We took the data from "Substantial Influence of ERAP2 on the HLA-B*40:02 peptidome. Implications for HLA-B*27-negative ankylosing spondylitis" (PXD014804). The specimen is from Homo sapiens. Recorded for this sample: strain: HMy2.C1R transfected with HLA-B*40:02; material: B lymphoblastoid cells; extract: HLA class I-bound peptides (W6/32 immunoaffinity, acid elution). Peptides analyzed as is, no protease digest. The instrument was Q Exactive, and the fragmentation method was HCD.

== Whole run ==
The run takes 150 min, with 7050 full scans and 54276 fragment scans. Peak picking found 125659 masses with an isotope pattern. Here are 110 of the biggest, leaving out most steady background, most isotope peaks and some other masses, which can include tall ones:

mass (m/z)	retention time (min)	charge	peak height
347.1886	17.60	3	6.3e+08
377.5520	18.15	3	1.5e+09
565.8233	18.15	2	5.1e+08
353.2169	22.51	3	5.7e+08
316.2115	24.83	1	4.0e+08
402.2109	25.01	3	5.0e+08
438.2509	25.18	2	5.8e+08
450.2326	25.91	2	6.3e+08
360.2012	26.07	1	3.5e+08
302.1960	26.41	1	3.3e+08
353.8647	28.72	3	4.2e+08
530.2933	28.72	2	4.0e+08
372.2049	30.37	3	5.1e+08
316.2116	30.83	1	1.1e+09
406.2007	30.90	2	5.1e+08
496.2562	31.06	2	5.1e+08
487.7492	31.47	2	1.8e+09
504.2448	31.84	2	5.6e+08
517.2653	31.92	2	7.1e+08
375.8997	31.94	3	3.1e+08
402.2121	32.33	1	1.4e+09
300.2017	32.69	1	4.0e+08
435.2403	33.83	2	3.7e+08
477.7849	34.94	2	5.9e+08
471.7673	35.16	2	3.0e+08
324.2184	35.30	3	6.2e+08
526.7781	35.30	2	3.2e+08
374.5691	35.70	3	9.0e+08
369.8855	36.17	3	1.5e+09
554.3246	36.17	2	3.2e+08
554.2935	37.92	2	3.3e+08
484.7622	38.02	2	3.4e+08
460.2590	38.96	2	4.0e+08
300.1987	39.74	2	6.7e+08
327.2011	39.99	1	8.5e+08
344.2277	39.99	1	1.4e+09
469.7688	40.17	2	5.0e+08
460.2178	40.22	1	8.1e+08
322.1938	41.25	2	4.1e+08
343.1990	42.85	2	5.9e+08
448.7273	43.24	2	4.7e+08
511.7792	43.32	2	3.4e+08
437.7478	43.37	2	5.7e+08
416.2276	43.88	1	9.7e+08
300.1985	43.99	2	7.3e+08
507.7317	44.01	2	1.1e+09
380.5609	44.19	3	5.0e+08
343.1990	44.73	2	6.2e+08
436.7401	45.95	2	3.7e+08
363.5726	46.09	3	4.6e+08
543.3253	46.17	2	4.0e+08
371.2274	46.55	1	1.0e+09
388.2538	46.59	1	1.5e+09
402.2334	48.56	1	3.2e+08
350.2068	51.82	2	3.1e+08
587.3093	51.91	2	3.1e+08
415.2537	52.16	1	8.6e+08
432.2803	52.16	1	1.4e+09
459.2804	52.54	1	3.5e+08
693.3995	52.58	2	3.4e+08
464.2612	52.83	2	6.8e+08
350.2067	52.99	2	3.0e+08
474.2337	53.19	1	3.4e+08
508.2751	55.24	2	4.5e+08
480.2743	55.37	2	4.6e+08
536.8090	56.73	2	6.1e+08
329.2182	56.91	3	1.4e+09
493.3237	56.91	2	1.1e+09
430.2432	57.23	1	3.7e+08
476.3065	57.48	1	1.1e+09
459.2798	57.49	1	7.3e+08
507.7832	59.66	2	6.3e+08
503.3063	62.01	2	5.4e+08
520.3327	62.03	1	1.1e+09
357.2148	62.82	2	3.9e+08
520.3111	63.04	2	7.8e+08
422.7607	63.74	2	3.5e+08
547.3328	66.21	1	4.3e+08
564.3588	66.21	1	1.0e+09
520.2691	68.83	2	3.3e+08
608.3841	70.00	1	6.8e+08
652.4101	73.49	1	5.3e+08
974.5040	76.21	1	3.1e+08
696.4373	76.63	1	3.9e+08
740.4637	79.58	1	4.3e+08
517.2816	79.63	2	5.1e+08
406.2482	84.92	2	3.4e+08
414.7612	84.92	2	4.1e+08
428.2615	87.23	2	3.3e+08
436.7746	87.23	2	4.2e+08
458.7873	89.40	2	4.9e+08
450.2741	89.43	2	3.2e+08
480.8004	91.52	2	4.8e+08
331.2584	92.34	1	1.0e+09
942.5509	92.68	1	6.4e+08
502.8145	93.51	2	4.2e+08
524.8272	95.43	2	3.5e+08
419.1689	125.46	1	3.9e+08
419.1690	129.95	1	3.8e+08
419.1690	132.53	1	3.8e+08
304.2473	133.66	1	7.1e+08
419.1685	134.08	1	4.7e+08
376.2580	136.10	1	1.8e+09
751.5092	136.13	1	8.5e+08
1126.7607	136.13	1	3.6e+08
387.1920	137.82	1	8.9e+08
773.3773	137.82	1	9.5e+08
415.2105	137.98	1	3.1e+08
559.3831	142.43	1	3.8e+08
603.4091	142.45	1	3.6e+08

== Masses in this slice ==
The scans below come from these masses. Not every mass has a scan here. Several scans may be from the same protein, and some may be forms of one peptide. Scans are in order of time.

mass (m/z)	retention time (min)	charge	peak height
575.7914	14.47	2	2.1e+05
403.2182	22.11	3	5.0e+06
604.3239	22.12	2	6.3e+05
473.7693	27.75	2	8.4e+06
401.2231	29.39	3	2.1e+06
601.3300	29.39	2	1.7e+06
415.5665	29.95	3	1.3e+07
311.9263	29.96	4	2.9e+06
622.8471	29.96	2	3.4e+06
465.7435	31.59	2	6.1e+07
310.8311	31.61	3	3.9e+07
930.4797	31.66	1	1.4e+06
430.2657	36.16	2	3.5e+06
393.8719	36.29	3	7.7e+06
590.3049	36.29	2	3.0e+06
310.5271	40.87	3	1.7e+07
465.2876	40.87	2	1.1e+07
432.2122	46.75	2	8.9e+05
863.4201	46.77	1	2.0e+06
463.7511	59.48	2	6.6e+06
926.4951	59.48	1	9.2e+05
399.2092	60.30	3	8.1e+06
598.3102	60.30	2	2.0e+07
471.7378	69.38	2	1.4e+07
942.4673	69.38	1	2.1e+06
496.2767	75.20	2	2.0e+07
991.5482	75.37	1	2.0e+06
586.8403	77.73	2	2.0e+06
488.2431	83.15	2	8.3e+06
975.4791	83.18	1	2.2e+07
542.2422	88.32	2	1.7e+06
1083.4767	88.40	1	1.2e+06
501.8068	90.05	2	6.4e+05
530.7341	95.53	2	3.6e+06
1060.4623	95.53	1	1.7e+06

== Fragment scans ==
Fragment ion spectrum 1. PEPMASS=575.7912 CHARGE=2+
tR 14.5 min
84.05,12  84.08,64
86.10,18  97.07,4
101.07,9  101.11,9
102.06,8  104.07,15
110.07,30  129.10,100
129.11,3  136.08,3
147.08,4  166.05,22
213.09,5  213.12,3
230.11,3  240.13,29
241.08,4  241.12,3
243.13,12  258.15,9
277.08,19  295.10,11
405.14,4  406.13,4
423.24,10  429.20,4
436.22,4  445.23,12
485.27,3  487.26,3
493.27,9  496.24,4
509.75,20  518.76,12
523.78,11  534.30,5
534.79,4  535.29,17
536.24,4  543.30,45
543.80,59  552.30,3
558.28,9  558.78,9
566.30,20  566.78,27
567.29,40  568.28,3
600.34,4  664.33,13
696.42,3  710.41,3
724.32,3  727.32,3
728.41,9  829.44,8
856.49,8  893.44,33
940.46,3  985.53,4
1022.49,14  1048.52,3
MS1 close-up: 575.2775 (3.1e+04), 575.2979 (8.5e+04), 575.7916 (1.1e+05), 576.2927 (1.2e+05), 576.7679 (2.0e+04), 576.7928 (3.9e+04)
Leading candidate: KETQKLQEM[+15.9949], probability 0.99
Protein: Condensin complex subunit 1 (NCAPD2, Q15021)
Labelled peaks:
| m/z | ion |
|---|---|
| 166.05 | y(1) |
| 295.10 | y(2) |
| 536.24 | y(4) |
| 664.33 | y(5) |
| 893.44 | y(7) |
| 1022.49 | y(8) |
| 258.15 | b(2) |
| 487.26 | b(4) |
| 856.49 | b(7) |
| 985.53 | b(8) |
| 493.27 | b(8)^2 |
| 277.08 | y(2)-18 |
| 405.14 | y(3)-18 |
| 406.13 | y(3)-17 |
| 240.13 | b(2)-18 |
| 241.12 | b(2)-17 |
| 710.41 | b(6)-18 |
| 101.11 | a(1) |
| 543.80 | precursor-64^2 |
| 566.78 | precursor-18^2 |
| 84.05 | imm. E-18 |
| 84.08 | imm. K-17 |
| 86.10 | imm. L/I |
| 101.07 | imm. Q |
| 102.06 | imm. E |

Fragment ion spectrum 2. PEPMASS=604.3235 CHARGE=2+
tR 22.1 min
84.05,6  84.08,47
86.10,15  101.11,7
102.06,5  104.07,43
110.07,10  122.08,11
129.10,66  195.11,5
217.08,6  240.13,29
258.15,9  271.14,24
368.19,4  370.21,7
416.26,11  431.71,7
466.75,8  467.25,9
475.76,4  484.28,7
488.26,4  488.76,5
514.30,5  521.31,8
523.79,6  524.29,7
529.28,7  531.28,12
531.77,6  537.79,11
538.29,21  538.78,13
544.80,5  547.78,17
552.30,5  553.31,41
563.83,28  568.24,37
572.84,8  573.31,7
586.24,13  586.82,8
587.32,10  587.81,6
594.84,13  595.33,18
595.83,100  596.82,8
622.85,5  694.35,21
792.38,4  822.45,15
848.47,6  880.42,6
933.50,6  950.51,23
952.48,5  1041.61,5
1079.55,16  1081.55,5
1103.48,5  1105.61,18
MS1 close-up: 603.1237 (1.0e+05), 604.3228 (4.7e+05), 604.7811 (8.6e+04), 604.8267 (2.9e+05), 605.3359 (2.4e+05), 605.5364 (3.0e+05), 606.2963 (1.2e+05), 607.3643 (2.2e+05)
Leading candidate: KEQKYDRQL, probability 0.99
Protein: NEDD8-activating enzyme E1 regulatory subunit (NAE1, Q13564)
Labelled peaks:
| m/z | ion |
|---|---|
| 416.26 | y(3) |
| 531.28 | y(4) |
| 694.35 | y(5) |
| 822.45 | y(6) |
| 950.51 | y(7) |
| 475.76 | y(7)^2 |
| 1079.55 | y(8) |
| 258.15 | b(2) |
| 514.30 | b(4) |
| 792.38 | b(6) |
| 538.78 | b(8)^2 |
| 933.50 | y(7)-17 |
| 466.75 | y(7)-18^2 |
| 467.25 | y(7)-17^2 |
| 531.77 | y(8)-17^2 |
| 240.13 | b(2)-18 |
| 368.19 | b(3)-18 |
| 101.11 | a(1) |
| 84.05 | imm. E-18 |
| 84.08 | imm. K-17 |
| 86.10 | imm. L/I |
| 102.06 | imm. E |

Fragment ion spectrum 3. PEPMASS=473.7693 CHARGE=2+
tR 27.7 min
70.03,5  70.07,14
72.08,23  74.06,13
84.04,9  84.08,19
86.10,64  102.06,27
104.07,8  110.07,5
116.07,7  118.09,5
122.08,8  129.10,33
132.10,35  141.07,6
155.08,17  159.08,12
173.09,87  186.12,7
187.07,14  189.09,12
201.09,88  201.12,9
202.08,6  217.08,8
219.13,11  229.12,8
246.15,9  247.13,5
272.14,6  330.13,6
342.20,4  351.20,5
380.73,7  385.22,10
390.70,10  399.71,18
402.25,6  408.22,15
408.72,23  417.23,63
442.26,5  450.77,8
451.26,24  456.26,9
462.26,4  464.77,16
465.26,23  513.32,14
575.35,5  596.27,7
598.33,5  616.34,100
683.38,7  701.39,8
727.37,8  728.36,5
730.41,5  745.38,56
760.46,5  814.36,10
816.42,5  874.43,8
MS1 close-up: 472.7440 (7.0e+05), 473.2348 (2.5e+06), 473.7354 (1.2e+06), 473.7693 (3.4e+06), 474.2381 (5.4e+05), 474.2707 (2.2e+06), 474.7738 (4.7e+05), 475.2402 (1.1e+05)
Leading candidate: RDLKTSNL, probability 0.98
Protein: Cyclin-dependent kinase 11A (CDK11A, Q9UQ88) (or a close relative)
Labelled peaks:
| m/z | ion |
|---|---|
| 132.10 | y(1) |
| 246.15 | y(2) |
| 272.14 | b(2) |
| 385.22 | b(3) |
| 513.32 | b(4) |
| 701.39 | b(6) |
| 351.20 | b(6)^2 |
| 408.22 | b(7)^2 |
| 229.12 | y(2)-17 |
| 683.38 | b(6)-18 |
| 342.20 | b(6)-18^2 |
| 399.71 | b(7)-17^2 |
| 464.77 | precursor-18^2 |
| 465.26 | precursor-17^2 |
| 74.06 | imm. T |
| 84.08 | imm. K-17 |
| 86.10 | imm. L/I |

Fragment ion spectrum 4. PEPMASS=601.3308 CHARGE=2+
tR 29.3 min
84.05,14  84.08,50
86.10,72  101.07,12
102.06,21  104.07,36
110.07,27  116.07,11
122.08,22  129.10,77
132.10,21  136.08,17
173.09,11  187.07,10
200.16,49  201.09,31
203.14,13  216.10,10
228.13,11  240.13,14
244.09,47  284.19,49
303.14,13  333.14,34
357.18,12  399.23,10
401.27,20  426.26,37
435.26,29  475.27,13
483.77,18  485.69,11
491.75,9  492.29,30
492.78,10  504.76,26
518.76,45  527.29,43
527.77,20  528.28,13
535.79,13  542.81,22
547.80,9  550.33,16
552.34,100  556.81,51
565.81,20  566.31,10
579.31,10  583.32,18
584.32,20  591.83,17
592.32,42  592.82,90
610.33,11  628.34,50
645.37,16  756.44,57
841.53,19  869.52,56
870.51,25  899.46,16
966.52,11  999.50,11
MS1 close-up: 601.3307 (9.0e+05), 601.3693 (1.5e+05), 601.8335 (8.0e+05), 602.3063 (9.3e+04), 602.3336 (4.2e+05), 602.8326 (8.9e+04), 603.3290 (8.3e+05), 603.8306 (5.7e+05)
Leading candidate: RELQTKINEA, probability 0.99
Protein: RNA transcription, translation and transport factor protein (RTRAF, Q9Y224)
Labelled peaks:
| m/z | ion |
|---|---|
| 333.14 | y(3) |
| 399.23 | b(3) |
| 527.29 | b(4) |
| 628.34 | b(5) |
| 756.44 | b(6) |
| 869.52 | b(7) |
| 435.26 | b(7)^2 |
| 492.29 | b(8)^2 |
| 556.81 | b(9)^2 |
| 201.09 | y(2)-18 |
| 610.33 | b(5)-18 |
| 426.26 | b(7)-18^2 |
| 483.77 | b(8)-17^2 |
| 547.80 | b(9)-18^2 |
| 841.53 | a(7) |
| 592.32 | precursor-18^2 |
| 592.82 | precursor-17^2 |
| 357.18 | int INE |
| 84.05 | imm. E-18 |
| 84.08 | imm. K-17 |
| 86.10 | imm. L/I |
| 101.07 | imm. Q |
| 102.06 | imm. E |

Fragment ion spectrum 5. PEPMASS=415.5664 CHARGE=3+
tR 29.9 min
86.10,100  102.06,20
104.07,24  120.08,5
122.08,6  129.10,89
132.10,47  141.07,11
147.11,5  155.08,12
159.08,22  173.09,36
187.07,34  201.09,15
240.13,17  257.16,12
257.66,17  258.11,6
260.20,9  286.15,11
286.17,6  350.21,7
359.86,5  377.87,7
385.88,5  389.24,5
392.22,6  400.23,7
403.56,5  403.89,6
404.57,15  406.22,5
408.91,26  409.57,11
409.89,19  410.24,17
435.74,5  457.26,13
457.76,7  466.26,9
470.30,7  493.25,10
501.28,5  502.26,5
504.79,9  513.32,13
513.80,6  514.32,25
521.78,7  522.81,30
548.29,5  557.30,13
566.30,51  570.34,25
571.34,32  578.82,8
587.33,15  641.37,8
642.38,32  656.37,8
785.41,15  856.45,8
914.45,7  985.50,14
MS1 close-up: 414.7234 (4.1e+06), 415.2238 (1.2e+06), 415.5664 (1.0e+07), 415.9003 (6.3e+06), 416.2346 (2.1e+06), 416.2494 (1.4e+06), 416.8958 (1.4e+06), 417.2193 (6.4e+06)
Leading candidate: AELEREKEKL, probability 0.85
Labelled peaks:
| m/z | ion |
|---|---|
| 132.10 | y(1) |
| 260.20 | y(2) |
| 389.24 | y(3) |
| 466.26 | y(7)^2 |
| 522.81 | y(8)^2 |
| 587.33 | y(9)^2 |
| 201.09 | b(2) |
| 856.45 | b(7) |
| 985.50 | b(8) |
| 493.25 | b(8)^2 |
| 557.30 | b(9)^2 |
| 457.26 | y(7)-18^2 |
| 173.09 | a(2) |
| 286.17 | a(3) |
| 409.89 | precursor-17^3 |
| 86.10 | imm. L/I |
| 102.06 | imm. E |

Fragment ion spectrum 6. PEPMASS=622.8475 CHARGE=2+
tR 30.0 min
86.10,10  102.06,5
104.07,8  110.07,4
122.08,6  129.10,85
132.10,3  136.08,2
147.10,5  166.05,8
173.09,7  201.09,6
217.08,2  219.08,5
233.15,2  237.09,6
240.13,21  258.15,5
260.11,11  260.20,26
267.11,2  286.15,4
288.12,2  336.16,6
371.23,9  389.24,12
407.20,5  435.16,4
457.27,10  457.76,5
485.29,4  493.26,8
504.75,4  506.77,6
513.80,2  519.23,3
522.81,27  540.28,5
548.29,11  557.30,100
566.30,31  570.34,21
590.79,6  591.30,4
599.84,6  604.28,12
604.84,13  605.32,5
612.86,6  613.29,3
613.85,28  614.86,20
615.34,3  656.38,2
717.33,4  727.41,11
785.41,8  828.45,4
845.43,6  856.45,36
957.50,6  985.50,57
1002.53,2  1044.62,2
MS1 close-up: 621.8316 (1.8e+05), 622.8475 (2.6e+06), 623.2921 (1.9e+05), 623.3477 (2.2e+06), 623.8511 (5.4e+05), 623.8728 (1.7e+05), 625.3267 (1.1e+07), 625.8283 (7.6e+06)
Leading candidate: AEKREIEEKL, probability 0.99
Protein: ADP-ribose pyrophosphatase, mitochondrial (NUDT9, Q9BW91)
Labelled peaks:
| m/z | ion |
|---|---|
| 132.10 | y(1) |
| 260.20 | y(2) |
| 389.24 | y(3) |
| 1044.62 | y(8) |
| 522.81 | y(8)^2 |
| 201.09 | b(2) |
| 485.29 | b(4) |
| 727.41 | b(6) |
| 856.45 | b(7) |
| 985.50 | b(8) |
| 493.26 | b(8)^2 |
| 557.30 | b(9)^2 |
| 371.23 | y(3)-18 |
| 513.80 | y(8)-18^2 |
| 548.29 | b(9)-18^2 |
| 173.09 | a(2) |
| 957.50 | a(8) |
| 613.85 | precursor-18^2 |
| 240.13 | int EK-18 |
| 258.15 | int EK |
| 286.15 | int RE |
| 86.10 | imm. L/I |
| 102.06 | imm. E |

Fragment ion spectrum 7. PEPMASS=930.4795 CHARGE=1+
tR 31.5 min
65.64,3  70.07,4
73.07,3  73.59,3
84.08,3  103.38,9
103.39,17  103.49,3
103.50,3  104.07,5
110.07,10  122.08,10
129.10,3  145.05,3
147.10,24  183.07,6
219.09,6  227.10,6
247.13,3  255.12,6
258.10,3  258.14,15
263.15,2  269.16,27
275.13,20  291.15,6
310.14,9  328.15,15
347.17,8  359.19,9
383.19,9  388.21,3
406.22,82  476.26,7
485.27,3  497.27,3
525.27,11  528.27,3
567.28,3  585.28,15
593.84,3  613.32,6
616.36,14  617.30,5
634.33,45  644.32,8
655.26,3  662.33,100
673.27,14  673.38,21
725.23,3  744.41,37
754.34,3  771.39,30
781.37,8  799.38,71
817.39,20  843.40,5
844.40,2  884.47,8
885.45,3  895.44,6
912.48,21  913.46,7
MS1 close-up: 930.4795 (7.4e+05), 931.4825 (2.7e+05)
Leading candidate: GEAGPIHHL, probability 0.99
Protein: AMP deaminase 2 (AMPD2, Q01433)
Labelled peaks:
| m/z | ion |
|---|---|
| 269.16 | y(2) |
| 406.22 | y(3) |
| 616.36 | y(5) |
| 673.38 | y(6) |
| 744.41 | y(7) |
| 525.27 | b(6) |
| 662.33 | b(7) |
| 799.38 | b(8) |
| 388.21 | y(3)-18 |
| 644.32 | b(7)-18 |
| 781.37 | b(8)-18 |
| 497.27 | a(6) |
| 634.33 | a(7) |
| 771.39 | a(8) |
| 912.48 | precursor-18 |
| 913.46 | precursor-17 |
| 247.13 | int HH-28 |
| 275.13 | int HH |
| 70.07 | imm. P |
| 110.07 | imm. H |

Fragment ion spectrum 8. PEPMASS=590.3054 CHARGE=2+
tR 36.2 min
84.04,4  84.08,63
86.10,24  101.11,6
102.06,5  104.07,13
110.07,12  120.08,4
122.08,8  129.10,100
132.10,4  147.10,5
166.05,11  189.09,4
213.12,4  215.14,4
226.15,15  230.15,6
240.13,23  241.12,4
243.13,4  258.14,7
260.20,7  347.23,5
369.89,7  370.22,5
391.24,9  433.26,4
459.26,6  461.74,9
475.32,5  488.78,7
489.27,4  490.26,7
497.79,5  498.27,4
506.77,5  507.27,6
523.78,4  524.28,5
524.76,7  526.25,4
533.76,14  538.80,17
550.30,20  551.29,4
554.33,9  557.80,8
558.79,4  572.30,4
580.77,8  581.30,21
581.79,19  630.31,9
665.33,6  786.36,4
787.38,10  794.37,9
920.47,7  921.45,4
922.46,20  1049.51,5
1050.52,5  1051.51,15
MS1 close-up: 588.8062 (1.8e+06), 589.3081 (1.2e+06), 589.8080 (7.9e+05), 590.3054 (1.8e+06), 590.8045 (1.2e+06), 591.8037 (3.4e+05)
Leading candidate: KEKEDFRDL, probability 0.99
Protein: NEDD8-activating enzyme E1 regulatory subunit (NAE1, Q13564)
Labelled peaks:
| m/z | ion |
|---|---|
| 132.10 | y(1) |
| 550.30 | y(4) |
| 665.33 | y(5) |
| 794.37 | y(6) |
| 922.46 | y(7) |
| 461.74 | y(7)^2 |
| 1051.51 | y(8) |
| 526.25 | y(8)^2 |
| 258.14 | b(2) |
| 630.31 | b(5) |
| 524.76 | b(8)^2 |
| 240.13 | b(2)-18 |
| 241.12 | b(2)-17 |
| 101.11 | a(1) |
| 230.15 | a(2) |
| 581.30 | precursor-18^2 |
| 581.79 | precursor-17^2 |
| 84.04 | imm. E-18 |
| 84.08 | imm. K-17 |
| 86.10 | imm. L/I |
| 102.06 | imm. E |
| 120.08 | imm. F |

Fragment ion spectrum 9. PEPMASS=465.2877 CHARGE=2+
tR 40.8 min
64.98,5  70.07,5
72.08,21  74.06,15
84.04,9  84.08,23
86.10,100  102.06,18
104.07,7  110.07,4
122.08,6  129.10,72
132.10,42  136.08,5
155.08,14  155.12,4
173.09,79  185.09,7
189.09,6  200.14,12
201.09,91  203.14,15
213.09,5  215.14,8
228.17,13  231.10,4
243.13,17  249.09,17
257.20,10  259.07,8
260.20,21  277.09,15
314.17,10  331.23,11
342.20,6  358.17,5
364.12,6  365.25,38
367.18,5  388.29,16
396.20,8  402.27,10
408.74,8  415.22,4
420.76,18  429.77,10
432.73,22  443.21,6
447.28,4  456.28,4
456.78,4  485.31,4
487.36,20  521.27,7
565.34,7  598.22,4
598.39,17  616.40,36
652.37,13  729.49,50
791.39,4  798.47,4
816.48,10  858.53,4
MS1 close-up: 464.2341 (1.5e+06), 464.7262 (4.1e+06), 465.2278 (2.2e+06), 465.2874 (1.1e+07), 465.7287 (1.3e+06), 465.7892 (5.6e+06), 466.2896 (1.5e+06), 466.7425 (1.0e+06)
Leading candidate: AELEVKKL, probability 0.99
Protein: SLAIN motif-containing protein 1 (SLAIN1, Q8ND83)
Labelled peaks:
| m/z | ion |
|---|---|
| 132.10 | y(1) |
| 260.20 | y(2) |
| 388.29 | y(3) |
| 487.36 | y(4) |
| 616.40 | y(5) |
| 729.49 | y(6) |
| 365.25 | y(6)^2 |
| 858.53 | y(7) |
| 429.77 | y(7)^2 |
| 201.09 | b(2) |
| 314.17 | b(3) |
| 443.21 | b(4) |
| 798.47 | b(7) |
| 598.39 | y(5)-18 |
| 420.76 | y(7)-18^2 |
| 652.37 | b(6)-18 |
| 173.09 | a(2) |
| 415.22 | a(4) |
| 456.28 | precursor-18^2 |
| 456.78 | precursor-17^2 |
| 215.14 | int EL-28 |
| 228.17 | int VK |
| 243.13 | int EL |
| 257.20 | int KK |
| 342.20 | int LEV |
| 485.31 | int EVKK |
| 72.08 | imm. V |
| 84.04 | imm. E-18 |
| 84.08 | imm. K-17 |
| 86.10 | imm. L/I |
| 102.06 | imm. E |
Probable co-eluting peptide: M[+15.9949]ESYAKAL, 2+, precursor 464.73. Ions: y(2) 203.14, b(2) 277.09, y(3) 331.23, b(3) 364.12, y(4) 402.27, y(5) 565.34, b(5) 598.22

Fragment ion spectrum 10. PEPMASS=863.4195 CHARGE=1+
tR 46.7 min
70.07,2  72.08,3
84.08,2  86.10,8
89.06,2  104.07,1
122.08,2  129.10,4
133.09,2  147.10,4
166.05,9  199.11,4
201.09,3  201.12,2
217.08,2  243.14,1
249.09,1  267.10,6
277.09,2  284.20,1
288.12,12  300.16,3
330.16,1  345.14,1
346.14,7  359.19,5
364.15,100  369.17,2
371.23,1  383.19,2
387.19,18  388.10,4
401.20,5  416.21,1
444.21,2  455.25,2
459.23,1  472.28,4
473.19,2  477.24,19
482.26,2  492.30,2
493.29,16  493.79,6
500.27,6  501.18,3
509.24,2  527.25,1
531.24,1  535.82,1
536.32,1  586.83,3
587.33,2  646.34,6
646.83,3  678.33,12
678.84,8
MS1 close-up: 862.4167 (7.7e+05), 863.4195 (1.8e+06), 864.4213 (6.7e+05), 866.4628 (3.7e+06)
Leading candidate: SEAVLPTM[+15.9949], probability 0.99
Protein: Transmembrane and coiled-coil domain-containing protein 4 (TMCO4, Q5TGY1)
Labelled peaks:
| m/z | ion |
|---|---|
| 166.05 | y(1) |
| 267.10 | y(2) |
| 364.15 | y(3) |
| 477.24 | y(4) |
| 217.08 | b(2) |
| 288.12 | b(3) |
| 387.19 | b(4) |
| 500.27 | b(5) |
| 249.09 | y(2)-18 |
| 300.16 | y(3)-64 |
| 346.14 | y(3)-18 |
| 459.23 | y(4)-18 |
| 369.17 | b(4)-18 |
| 482.26 | b(5)-18 |
| 359.19 | a(4) |
| 472.28 | a(5) |
| 199.11 | int PT |
| 201.09 | int EA |
| 284.20 | int AVL |
| 70.07 | imm. P |
| 72.08 | imm. V |
| 86.10 | imm. L/I |

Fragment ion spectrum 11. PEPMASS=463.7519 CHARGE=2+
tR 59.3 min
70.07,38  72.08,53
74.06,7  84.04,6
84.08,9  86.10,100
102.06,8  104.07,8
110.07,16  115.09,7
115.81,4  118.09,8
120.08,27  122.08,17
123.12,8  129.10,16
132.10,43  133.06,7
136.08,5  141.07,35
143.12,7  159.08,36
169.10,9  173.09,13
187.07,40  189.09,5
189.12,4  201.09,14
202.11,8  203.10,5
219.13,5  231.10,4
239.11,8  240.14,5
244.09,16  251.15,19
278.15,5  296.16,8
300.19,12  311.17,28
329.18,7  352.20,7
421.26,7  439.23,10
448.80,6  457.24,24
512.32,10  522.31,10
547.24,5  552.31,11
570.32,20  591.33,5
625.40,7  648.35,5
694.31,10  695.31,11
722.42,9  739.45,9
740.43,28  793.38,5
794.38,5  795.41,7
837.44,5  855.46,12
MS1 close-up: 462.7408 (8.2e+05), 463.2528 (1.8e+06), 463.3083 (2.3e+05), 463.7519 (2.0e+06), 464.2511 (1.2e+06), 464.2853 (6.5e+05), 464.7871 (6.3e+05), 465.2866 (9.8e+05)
Leading candidate: ADGLIHTSL, probability 0.99
Protein: Phosphatidylinositol-3,5-bisphosphate 3-phosphatase MTMR14 (MTMR14, Q8NCE2)
Labelled peaks:
| m/z | ion |
|---|---|
| 132.10 | y(1) |
| 219.13 | y(2) |
| 457.24 | y(4) |
| 570.32 | y(5) |
| 740.43 | y(7) |
| 855.46 | y(8) |
| 187.07 | b(2) |
| 244.09 | b(3) |
| 795.41 | b(8) |
| 439.23 | y(4)-18 |
| 552.31 | y(5)-18 |
| 722.42 | y(7)-18 |
| 837.44 | y(8)-18 |
| 159.08 | a(2) |
| 189.09 | int TS |
| 239.11 | int HT |
| 251.15 | int IH |
| 352.20 | int IHT |
| 74.06 | imm. T |
| 86.10 | imm. L/I |
| 110.07 | imm. H |

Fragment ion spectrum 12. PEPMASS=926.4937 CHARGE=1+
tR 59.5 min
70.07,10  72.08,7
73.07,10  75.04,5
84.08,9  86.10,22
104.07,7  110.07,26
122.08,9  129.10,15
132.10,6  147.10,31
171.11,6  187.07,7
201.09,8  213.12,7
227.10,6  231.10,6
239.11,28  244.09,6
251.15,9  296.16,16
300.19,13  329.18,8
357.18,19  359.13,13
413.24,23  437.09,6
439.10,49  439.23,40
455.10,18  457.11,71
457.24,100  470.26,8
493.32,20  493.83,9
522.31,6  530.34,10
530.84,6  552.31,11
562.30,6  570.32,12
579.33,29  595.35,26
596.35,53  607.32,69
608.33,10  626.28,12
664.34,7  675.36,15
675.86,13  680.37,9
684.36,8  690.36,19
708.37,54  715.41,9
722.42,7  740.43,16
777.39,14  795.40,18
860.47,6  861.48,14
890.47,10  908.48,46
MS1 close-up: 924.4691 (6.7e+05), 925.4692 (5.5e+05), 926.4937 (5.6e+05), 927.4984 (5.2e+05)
The same neutral mass as scan 11, in a different charge state and at about the same time. Recurring here: scan 11's b(2), b(3), b(8), y(1), y(4), y(5) and y(7).
Leading candidate: ADGLIHTSL, probability 0.99
Protein: Phosphatidylinositol-3,5-bisphosphate 3-phosphatase MTMR14 (MTMR14, Q8NCE2)
Labelled peaks:
| m/z | ion |
|---|---|
| 132.10 | y(1) |
| 457.24 | y(4) |
| 570.32 | y(5) |
| 740.43 | y(7) |
| 187.07 | b(2) |
| 244.09 | b(3) |
| 357.18 | b(4) |
| 470.26 | b(5) |
| 607.32 | b(6) |
| 708.37 | b(7) |
| 795.40 | b(8) |
| 439.23 | y(4)-18 |
| 552.31 | y(5)-18 |
| 722.42 | y(7)-18 |
| 690.36 | b(7)-18 |
| 777.39 | b(8)-18 |
| 329.18 | a(4) |
| 579.33 | a(6) |
| 680.37 | a(7) |
| 908.48 | precursor-18 |
| 171.11 | int GL |
| 239.11 | int HT |
| 251.15 | int IH |
| 86.10 | imm. L/I |
| 110.07 | imm. H |

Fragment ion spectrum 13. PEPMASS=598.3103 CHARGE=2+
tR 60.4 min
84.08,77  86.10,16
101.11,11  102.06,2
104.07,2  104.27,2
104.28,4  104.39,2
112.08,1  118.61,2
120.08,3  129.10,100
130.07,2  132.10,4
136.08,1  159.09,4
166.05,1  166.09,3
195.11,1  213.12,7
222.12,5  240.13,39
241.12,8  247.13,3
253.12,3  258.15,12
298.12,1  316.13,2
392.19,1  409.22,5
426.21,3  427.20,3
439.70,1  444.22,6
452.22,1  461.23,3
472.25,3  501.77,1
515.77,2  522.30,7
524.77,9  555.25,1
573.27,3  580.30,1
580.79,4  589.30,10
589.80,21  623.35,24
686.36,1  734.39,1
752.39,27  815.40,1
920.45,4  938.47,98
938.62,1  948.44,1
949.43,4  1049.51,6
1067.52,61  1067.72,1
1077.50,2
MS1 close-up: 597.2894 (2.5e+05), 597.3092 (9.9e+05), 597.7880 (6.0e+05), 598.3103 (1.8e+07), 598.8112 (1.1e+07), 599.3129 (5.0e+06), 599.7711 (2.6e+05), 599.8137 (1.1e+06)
Leading candidate: KEWETIRSF, probability 0.99
Protein: L-aminoadipate-semialdehyde dehydrogenase-phosphopantetheinyl transferase (AASDHPPT, Q9NRN7)
Labelled peaks:
| m/z | ion |
|---|---|
| 166.09 | y(1) |
| 253.12 | y(2) |
| 409.22 | y(3) |
| 522.30 | y(4) |
| 623.35 | y(5) |
| 752.39 | y(6) |
| 938.47 | y(7) |
| 1067.52 | y(8) |
| 258.15 | b(2) |
| 444.22 | b(3) |
| 573.27 | b(4) |
| 472.25 | b(7)^2 |
| 515.77 | b(8)^2 |
| 392.19 | y(3)-17 |
| 734.39 | y(6)-18 |
| 461.23 | y(7)-17^2 |
| 1049.51 | y(8)-18 |
| 240.13 | b(2)-18 |
| 241.12 | b(2)-17 |
| 426.21 | b(3)-18 |
| 427.20 | b(3)-17 |
| 555.25 | b(4)-18 |
| 101.11 | a(1) |
| 589.30 | precursor-18^2 |
| 589.80 | precursor-17^2 |
| 298.12 | int EW-18 |
| 316.13 | int EW |
| 84.08 | imm. K-17 |
| 86.10 | imm. L/I |
| 102.06 | imm. E |
| 120.08 | imm. F |
| 159.09 | imm. W |

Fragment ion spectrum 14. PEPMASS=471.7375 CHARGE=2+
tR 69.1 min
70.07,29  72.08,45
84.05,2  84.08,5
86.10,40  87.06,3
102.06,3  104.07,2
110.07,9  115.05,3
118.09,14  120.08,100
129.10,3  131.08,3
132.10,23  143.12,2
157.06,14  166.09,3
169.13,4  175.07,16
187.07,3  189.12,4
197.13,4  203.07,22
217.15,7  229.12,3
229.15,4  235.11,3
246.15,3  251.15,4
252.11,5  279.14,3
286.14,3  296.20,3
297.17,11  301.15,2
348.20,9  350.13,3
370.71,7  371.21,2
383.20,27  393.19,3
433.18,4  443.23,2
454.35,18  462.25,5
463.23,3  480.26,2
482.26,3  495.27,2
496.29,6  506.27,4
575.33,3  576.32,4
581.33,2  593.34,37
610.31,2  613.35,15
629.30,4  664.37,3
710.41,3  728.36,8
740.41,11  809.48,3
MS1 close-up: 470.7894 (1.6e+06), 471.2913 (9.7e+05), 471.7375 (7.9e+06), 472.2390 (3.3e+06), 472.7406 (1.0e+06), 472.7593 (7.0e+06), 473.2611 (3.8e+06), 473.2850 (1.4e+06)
Leading candidate: SDFPIHNL, probability 0.99
Protein: Fumarylacetoacetase (FAH, P16930)
Labelled peaks:
| m/z | ion |
|---|---|
| 132.10 | y(1) |
| 246.15 | y(2) |
| 383.20 | y(3) |
| 496.29 | y(4) |
| 593.34 | y(5) |
| 297.17 | y(5)^2 |
| 740.41 | y(6) |
| 370.71 | y(6)^2 |
| 203.07 | b(2) |
| 350.13 | b(3) |
| 229.12 | y(2)-17 |
| 576.32 | y(5)-17 |
| 175.07 | a(2) |
| 463.23 | precursor-17^2 |
| 251.15 | int IH |
| 252.11 | int HN |
| 348.20 | int PIH |
| 462.25 | int PIHN |
| 495.27 | int FPIH |
| 70.07 | imm. P |
| 86.10 | imm. L/I |
| 87.06 | imm. N |
| 110.07 | imm. H |
| 120.08 | imm. F |

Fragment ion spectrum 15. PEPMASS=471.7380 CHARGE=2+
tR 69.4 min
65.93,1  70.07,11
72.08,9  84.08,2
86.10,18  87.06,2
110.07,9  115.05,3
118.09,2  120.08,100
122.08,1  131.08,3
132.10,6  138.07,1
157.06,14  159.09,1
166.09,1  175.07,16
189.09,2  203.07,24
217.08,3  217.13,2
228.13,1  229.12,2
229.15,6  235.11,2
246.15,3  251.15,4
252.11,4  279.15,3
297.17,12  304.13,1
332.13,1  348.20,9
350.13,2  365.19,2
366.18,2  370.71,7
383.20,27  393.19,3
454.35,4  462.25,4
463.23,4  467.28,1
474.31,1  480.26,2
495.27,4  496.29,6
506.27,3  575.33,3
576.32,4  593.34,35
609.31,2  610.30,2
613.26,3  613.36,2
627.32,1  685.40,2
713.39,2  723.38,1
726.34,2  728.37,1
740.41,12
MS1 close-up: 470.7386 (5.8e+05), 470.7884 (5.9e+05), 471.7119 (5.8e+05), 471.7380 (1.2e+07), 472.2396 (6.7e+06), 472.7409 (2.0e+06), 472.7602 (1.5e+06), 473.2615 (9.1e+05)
Same precursor as scan 14 and at about the same time. The peaks in common include scan 14's y(1), y(2), y(3), y(4), y(5), y(5)^2, y(6) and y(6)^2.
Leading candidate: SDFPIHNL, probability 0.99
Protein: Fumarylacetoacetase (FAH, P16930)
Labelled peaks:
| m/z | ion |
|---|---|
| 132.10 | y(1) |
| 246.15 | y(2) |
| 383.20 | y(3) |
| 496.29 | y(4) |
| 593.34 | y(5) |
| 297.17 | y(5)^2 |
| 740.41 | y(6) |
| 370.71 | y(6)^2 |
| 203.07 | b(2) |
| 350.13 | b(3) |
| 228.13 | y(2)-18 |
| 229.12 | y(2)-17 |
| 365.19 | y(3)-18 |
| 366.18 | y(3)-17 |
| 576.32 | y(5)-17 |
| 723.38 | y(6)-17 |
| 332.13 | b(3)-18 |
| 175.07 | a(2) |
| 251.15 | int IH |
| 252.11 | int HN |
| 348.20 | int PIH |
| 462.25 | int PIHN |
| 495.27 | int FPIH |
| 70.07 | imm. P |
| 86.10 | imm. L/I |
| 87.06 | imm. N |
| 110.07 | imm. H |
| 120.08 | imm. F |

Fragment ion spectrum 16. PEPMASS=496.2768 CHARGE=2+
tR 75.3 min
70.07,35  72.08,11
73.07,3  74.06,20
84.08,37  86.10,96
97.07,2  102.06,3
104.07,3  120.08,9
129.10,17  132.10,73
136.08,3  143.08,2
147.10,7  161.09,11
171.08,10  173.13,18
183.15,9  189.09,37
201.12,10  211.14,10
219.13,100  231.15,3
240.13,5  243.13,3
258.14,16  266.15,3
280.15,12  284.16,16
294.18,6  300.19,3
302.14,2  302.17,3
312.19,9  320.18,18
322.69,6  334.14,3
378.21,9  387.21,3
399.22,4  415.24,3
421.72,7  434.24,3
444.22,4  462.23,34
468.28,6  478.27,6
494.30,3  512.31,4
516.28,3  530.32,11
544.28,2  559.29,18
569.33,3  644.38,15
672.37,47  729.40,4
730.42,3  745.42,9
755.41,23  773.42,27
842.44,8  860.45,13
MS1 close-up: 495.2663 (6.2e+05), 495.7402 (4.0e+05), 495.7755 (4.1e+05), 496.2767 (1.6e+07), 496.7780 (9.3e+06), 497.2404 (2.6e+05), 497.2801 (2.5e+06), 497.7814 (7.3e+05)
Leading candidate: KEGFPITSL, probability 0.99
Protein: Cyclin-dependent kinase 11A (CDK11A, Q9UQ88) (or a close relative)
Labelled peaks:
| m/z | ion |
|---|---|
| 132.10 | y(1) |
| 219.13 | y(2) |
| 320.18 | y(3) |
| 530.32 | y(5) |
| 258.14 | b(2) |
| 462.23 | b(4) |
| 559.29 | b(5) |
| 280.15 | b(5)^2 |
| 672.37 | b(6) |
| 773.42 | b(7) |
| 387.21 | b(7)^2 |
| 860.45 | b(8) |
| 201.12 | y(2)-18 |
| 302.17 | y(3)-18 |
| 512.31 | y(5)-18 |
| 240.13 | b(2)-18 |
| 444.22 | b(4)-18 |
| 755.41 | b(7)-18 |
| 378.21 | b(7)-18^2 |
| 842.44 | b(8)-18 |
| 421.72 | b(8)-18^2 |
| 434.24 | a(4) |
| 644.38 | a(6) |
| 745.42 | a(7) |
| 161.09 | int TS-28 |
| 171.08 | int TS-18 |
| 183.15 | int PI-28 |
| 189.09 | int TS |
| 211.14 | int PI |
| 294.18 | int PIT-18 |
| 312.19 | int PIT |
| 334.14 | int EGF |
| 415.24 | int GFPI |
| 70.07 | imm. P |
| 74.06 | imm. T |
| 84.08 | imm. K-17 |
| 86.10 | imm. L/I |
| 102.06 | imm. E |
| 120.08 | imm. F |

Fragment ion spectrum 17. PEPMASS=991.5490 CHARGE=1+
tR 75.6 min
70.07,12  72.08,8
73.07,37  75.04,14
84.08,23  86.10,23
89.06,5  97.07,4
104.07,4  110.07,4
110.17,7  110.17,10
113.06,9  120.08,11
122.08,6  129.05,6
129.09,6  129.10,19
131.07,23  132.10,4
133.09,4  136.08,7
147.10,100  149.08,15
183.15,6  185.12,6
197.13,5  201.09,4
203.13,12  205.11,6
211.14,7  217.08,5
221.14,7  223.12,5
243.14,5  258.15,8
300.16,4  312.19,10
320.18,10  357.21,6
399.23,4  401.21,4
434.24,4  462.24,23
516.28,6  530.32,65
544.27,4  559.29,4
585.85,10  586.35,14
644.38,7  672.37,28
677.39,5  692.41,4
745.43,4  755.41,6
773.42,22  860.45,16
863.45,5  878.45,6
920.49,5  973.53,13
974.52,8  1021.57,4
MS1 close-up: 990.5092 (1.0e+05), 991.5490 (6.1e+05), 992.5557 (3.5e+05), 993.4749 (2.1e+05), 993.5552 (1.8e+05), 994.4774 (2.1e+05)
Same neutral mass as scan 16, at another charge and at about the same time. The peaks in common include scan 16's b(4), b(5), b(6), b(7), b(8), y(1), y(3) and y(5).
Leading candidate: KEGFPITSL, probability 0.99
Protein: Cyclin-dependent kinase 11A (CDK11A, Q9UQ88) (or a close relative)
Labelled peaks:
| m/z | ion |
|---|---|
| 132.10 | y(1) |
| 320.18 | y(3) |
| 530.32 | y(5) |
| 677.39 | y(6) |
| 863.45 | y(8) |
| 258.15 | b(2) |
| 462.24 | b(4) |
| 559.29 | b(5) |
| 672.37 | b(6) |
| 773.42 | b(7) |
| 860.45 | b(8) |
| 755.41 | b(7)-18 |
| 434.24 | a(4) |
| 973.53 | precursor-18 |
| 974.52 | precursor-17 |
| 312.19 | int PIT |
| 399.23 | int PITS |
| 70.07 | imm. P |
| 84.08 | imm. K-17 |
| 86.10 | imm. L/I |
| 120.08 | imm. F |

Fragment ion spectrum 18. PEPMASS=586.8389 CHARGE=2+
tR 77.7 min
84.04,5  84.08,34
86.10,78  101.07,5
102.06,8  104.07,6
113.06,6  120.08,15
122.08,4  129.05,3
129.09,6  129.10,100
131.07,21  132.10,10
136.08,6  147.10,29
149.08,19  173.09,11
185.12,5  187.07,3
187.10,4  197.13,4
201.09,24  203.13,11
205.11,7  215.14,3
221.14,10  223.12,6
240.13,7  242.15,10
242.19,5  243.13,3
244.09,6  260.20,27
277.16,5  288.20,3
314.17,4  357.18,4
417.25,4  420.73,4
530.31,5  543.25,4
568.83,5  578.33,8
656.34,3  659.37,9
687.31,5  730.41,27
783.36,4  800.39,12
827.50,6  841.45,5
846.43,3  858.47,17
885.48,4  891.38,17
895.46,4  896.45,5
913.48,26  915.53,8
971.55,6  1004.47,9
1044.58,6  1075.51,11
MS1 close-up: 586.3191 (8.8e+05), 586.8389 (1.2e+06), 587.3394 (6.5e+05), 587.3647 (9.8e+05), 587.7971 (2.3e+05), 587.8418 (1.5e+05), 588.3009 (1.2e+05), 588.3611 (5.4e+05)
Leading candidate: KEWNELIKL, probability 0.99
Protein: OTU domain-containing protein 7B (OTUD7B, Q6GQQ9)
Labelled peaks:
| m/z | ion |
|---|---|
| 132.10 | y(1) |
| 260.20 | y(2) |
| 915.53 | y(7) |
| 1044.58 | y(8) |
| 687.31 | b(5) |
| 800.39 | b(6) |
| 913.48 | b(7) |
| 242.19 | y(2)-18 |
| 240.13 | b(2)-18 |
| 783.36 | b(6)-17 |
| 895.46 | b(7)-18 |
| 896.45 | b(7)-17 |
| 885.48 | a(7) |
| 578.33 | precursor-17^2 |
| 357.18 | int NEL |
| 543.25 | int WNEL |
| 84.04 | imm. E-18 |
| 84.08 | imm. K-17 |
| 86.10 | imm. L/I |
| 102.06 | imm. E |

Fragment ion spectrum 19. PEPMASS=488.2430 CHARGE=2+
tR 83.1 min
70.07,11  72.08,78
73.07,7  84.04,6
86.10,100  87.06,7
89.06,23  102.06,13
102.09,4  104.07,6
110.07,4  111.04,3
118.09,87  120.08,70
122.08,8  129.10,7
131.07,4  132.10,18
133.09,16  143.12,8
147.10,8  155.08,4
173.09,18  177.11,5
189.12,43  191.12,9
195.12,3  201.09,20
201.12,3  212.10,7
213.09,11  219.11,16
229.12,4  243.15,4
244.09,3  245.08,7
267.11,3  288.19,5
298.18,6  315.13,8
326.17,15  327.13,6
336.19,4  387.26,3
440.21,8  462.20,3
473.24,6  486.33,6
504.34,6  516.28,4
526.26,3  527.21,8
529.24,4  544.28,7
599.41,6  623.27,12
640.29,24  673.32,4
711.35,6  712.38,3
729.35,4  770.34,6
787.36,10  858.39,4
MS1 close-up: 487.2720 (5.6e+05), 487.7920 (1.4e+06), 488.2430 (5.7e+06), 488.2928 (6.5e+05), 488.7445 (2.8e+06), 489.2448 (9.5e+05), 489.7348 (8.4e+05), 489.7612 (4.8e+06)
Leading candidate: AENPDIFAV, probability 0.99
Protein: High affinity cationic amino acid transporter 1 (SLC7A1, P30825)
Labelled peaks:
| m/z | ion |
|---|---|
| 118.09 | y(1) |
| 189.12 | y(2) |
| 336.19 | y(3) |
| 201.09 | b(2) |
| 315.13 | b(3) |
| 527.21 | b(5) |
| 640.29 | b(6) |
| 787.36 | b(7) |
| 858.39 | b(8) |
| 623.27 | b(6)-17 |
| 770.34 | b(7)-17 |
| 173.09 | a(2) |
| 191.12 | int FA-28 |
| 201.12 | int DI-28 |
| 212.10 | int NP |
| 213.09 | int PD |
| 219.11 | int FA |
| 229.12 | int DI |
| 244.09 | int EN |
| 326.17 | int PDI |
| 327.13 | int NPD |
| 440.21 | int NPDI |
| 473.24 | int PDIF |
| 544.28 | int PDIFA |
| 70.07 | imm. P |
| 72.08 | imm. V |
| 84.04 | imm. E-18 |
| 86.10 | imm. L/I |
| 87.06 | imm. N |
| 102.06 | imm. E |
| 120.08 | imm. F |

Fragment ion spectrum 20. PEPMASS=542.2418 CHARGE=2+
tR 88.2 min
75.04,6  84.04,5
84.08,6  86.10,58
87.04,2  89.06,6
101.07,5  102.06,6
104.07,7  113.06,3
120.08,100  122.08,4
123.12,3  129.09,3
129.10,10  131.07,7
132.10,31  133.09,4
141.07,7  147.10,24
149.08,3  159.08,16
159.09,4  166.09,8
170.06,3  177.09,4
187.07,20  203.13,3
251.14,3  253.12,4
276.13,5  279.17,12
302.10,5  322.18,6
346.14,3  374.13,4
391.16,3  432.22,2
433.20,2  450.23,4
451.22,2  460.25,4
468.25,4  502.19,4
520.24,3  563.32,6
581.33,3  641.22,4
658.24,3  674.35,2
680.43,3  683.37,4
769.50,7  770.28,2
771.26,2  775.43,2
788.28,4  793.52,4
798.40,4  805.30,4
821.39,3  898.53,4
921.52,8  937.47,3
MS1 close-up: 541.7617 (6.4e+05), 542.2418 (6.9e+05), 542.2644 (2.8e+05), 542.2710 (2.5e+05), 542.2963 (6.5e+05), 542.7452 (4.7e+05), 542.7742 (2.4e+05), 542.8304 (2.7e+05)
Leading candidate: GEDAGNNFFL, probability 0.99
Protein: NEDD8-activating enzyme E1 regulatory subunit (NAE1, Q13564)
Labelled peaks:
| m/z | ion |
|---|---|
| 132.10 | y(1) |
| 279.17 | y(2) |
| 187.07 | b(2) |
| 302.10 | b(3) |
| 658.24 | b(7) |
| 641.22 | b(7)-17 |
| 159.08 | a(2) |
| 84.04 | imm. E-18 |
| 86.10 | imm. L/I |
| 102.06 | imm. E |
| 120.08 | imm. F |

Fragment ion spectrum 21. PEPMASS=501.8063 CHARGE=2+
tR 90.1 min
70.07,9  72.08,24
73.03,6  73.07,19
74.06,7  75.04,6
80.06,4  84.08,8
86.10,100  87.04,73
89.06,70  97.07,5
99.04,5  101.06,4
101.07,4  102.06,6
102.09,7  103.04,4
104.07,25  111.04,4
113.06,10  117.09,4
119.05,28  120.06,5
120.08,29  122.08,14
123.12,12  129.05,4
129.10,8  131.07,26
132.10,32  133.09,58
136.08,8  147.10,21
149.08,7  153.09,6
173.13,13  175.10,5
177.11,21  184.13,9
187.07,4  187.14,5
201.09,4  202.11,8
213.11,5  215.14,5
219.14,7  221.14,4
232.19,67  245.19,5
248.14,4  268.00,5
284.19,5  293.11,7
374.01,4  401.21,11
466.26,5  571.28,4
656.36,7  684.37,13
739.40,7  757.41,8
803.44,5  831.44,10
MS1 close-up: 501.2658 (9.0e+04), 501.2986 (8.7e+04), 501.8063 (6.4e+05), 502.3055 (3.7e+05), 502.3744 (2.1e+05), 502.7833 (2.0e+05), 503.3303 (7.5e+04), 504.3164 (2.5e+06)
Leading candidate: no reliable match

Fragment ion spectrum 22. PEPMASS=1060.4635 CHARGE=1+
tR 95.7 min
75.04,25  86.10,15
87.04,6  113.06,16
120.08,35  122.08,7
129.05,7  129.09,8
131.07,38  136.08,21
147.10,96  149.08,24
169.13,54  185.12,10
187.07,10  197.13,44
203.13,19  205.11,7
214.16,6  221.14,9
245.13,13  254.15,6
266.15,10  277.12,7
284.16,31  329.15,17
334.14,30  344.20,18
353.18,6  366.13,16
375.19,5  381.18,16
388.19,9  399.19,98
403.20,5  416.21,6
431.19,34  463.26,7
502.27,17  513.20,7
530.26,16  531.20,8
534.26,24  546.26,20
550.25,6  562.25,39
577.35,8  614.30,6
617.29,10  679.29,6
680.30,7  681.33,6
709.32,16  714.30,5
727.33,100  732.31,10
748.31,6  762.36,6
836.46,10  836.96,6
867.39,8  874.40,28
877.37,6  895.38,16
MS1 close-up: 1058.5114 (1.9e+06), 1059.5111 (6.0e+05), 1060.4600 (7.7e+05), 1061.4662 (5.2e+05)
Leading candidate: GEFPVSDYF, probability 0.99
Protein: Transmembrane protein 201 (TMEM201, Q5SNT2)
Labelled peaks:
| m/z | ion |
|---|---|
| 329.15 | y(2) |
| 531.20 | y(4) |
| 727.33 | y(6) |
| 874.40 | y(7) |
| 187.07 | b(2) |
| 334.14 | b(3) |
| 431.19 | b(4) |
| 530.26 | b(5) |
| 617.29 | b(6) |
| 732.31 | b(7) |
| 895.38 | b(8) |
| 513.20 | y(4)-18 |
| 709.32 | y(6)-18 |
| 714.30 | b(7)-18 |
| 877.37 | b(8)-18 |
| 403.20 | a(4) |
| 502.27 | a(5) |
| 867.39 | a(8) |
| 266.15 | int PVS-18 |
| 284.16 | int PVS |
| 344.20 | int FPV |
| 366.13 | int SDY |
| 399.19 | int PVSD |
| 562.25 | int PVSDY |
| 120.08 | imm. F |
| 136.08 | imm. Y |

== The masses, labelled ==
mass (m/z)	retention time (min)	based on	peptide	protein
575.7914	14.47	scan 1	KETQKLQEM[+15.9949]	NCAPD2
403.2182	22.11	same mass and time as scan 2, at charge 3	KEQKYDRQL	NAE1
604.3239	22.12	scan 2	KEQKYDRQL	NAE1
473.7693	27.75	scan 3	RDLKTSNL	CDK11A (or a close relative)
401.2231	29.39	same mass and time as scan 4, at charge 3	RELQTKINEA	RTRAF
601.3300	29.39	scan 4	RELQTKINEA	RTRAF
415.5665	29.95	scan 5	AELEREKEKL	-
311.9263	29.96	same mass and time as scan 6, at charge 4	AEKREIEEKL	NUDT9
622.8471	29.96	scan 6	AEKREIEEKL	NUDT9
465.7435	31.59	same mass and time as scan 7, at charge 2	GEAGPIHHL	AMPD2
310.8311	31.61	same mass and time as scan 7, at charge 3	GEAGPIHHL	AMPD2
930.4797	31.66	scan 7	GEAGPIHHL	AMPD2
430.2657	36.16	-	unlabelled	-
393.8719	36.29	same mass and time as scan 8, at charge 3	KEKEDFRDL	NAE1
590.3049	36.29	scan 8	KEKEDFRDL	NAE1
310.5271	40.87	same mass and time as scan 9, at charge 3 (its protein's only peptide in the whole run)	AELEVKKL	SLAIN1 (rests on one peptide)
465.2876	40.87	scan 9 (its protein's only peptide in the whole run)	AELEVKKL	SLAIN1 (rests on one peptide)
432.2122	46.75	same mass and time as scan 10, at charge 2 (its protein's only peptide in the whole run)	SEAVLPTM[+15.9949]	TMCO4 (rests on one peptide)
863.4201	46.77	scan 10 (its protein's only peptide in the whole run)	SEAVLPTM[+15.9949]	TMCO4 (rests on one peptide)
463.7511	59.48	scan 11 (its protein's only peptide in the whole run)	ADGLIHTSL	MTMR14 (rests on one peptide)
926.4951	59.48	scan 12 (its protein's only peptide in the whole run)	ADGLIHTSL	MTMR14 (rests on one peptide)
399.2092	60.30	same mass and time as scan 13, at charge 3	KEWETIRSF	AASDHPPT
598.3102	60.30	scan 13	KEWETIRSF	AASDHPPT
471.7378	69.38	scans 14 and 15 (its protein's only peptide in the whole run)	SDFPIHNL	FAH (rests on one peptide)
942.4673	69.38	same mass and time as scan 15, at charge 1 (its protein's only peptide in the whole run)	SDFPIHNL	FAH (rests on one peptide)
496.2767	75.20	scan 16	KEGFPITSL	CDK11A (or a close relative)
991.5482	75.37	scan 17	KEGFPITSL	CDK11A (or a close relative)
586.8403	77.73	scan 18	KEWNELIKL	OTUD7B
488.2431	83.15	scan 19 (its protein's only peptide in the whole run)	AENPDIFAV	SLC7A1 (rests on one peptide)
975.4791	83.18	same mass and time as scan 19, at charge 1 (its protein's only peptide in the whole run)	AENPDIFAV	SLC7A1 (rests on one peptide)
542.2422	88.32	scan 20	GEDAGNNFFL	NAE1
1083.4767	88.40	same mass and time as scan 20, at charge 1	GEDAGNNFFL	NAE1
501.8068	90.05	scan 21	unlabelled	-
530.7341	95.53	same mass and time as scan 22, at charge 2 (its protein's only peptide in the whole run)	GEFPVSDYF	TMEM201 (rests on one peptide)
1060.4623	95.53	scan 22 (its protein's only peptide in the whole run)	GEFPVSDYF	TMEM201 (rests on one peptide)

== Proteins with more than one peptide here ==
- Scans 2, 8 and 20: 3 peptides of NEDD8-activating enzyme E1 regulatory subunit (NAE1, Q13564). These scans cover residues 9-17, 67-76 and 238-246 of its 534 residues.
- Scans 3, 16 and 17: 2 peptides of Cyclin-dependent kinase 11A (CDK11A, Q9UQ88). These scans cover residues 463-471 and 549-556 of its 783 residues. Each could also come from a close relative.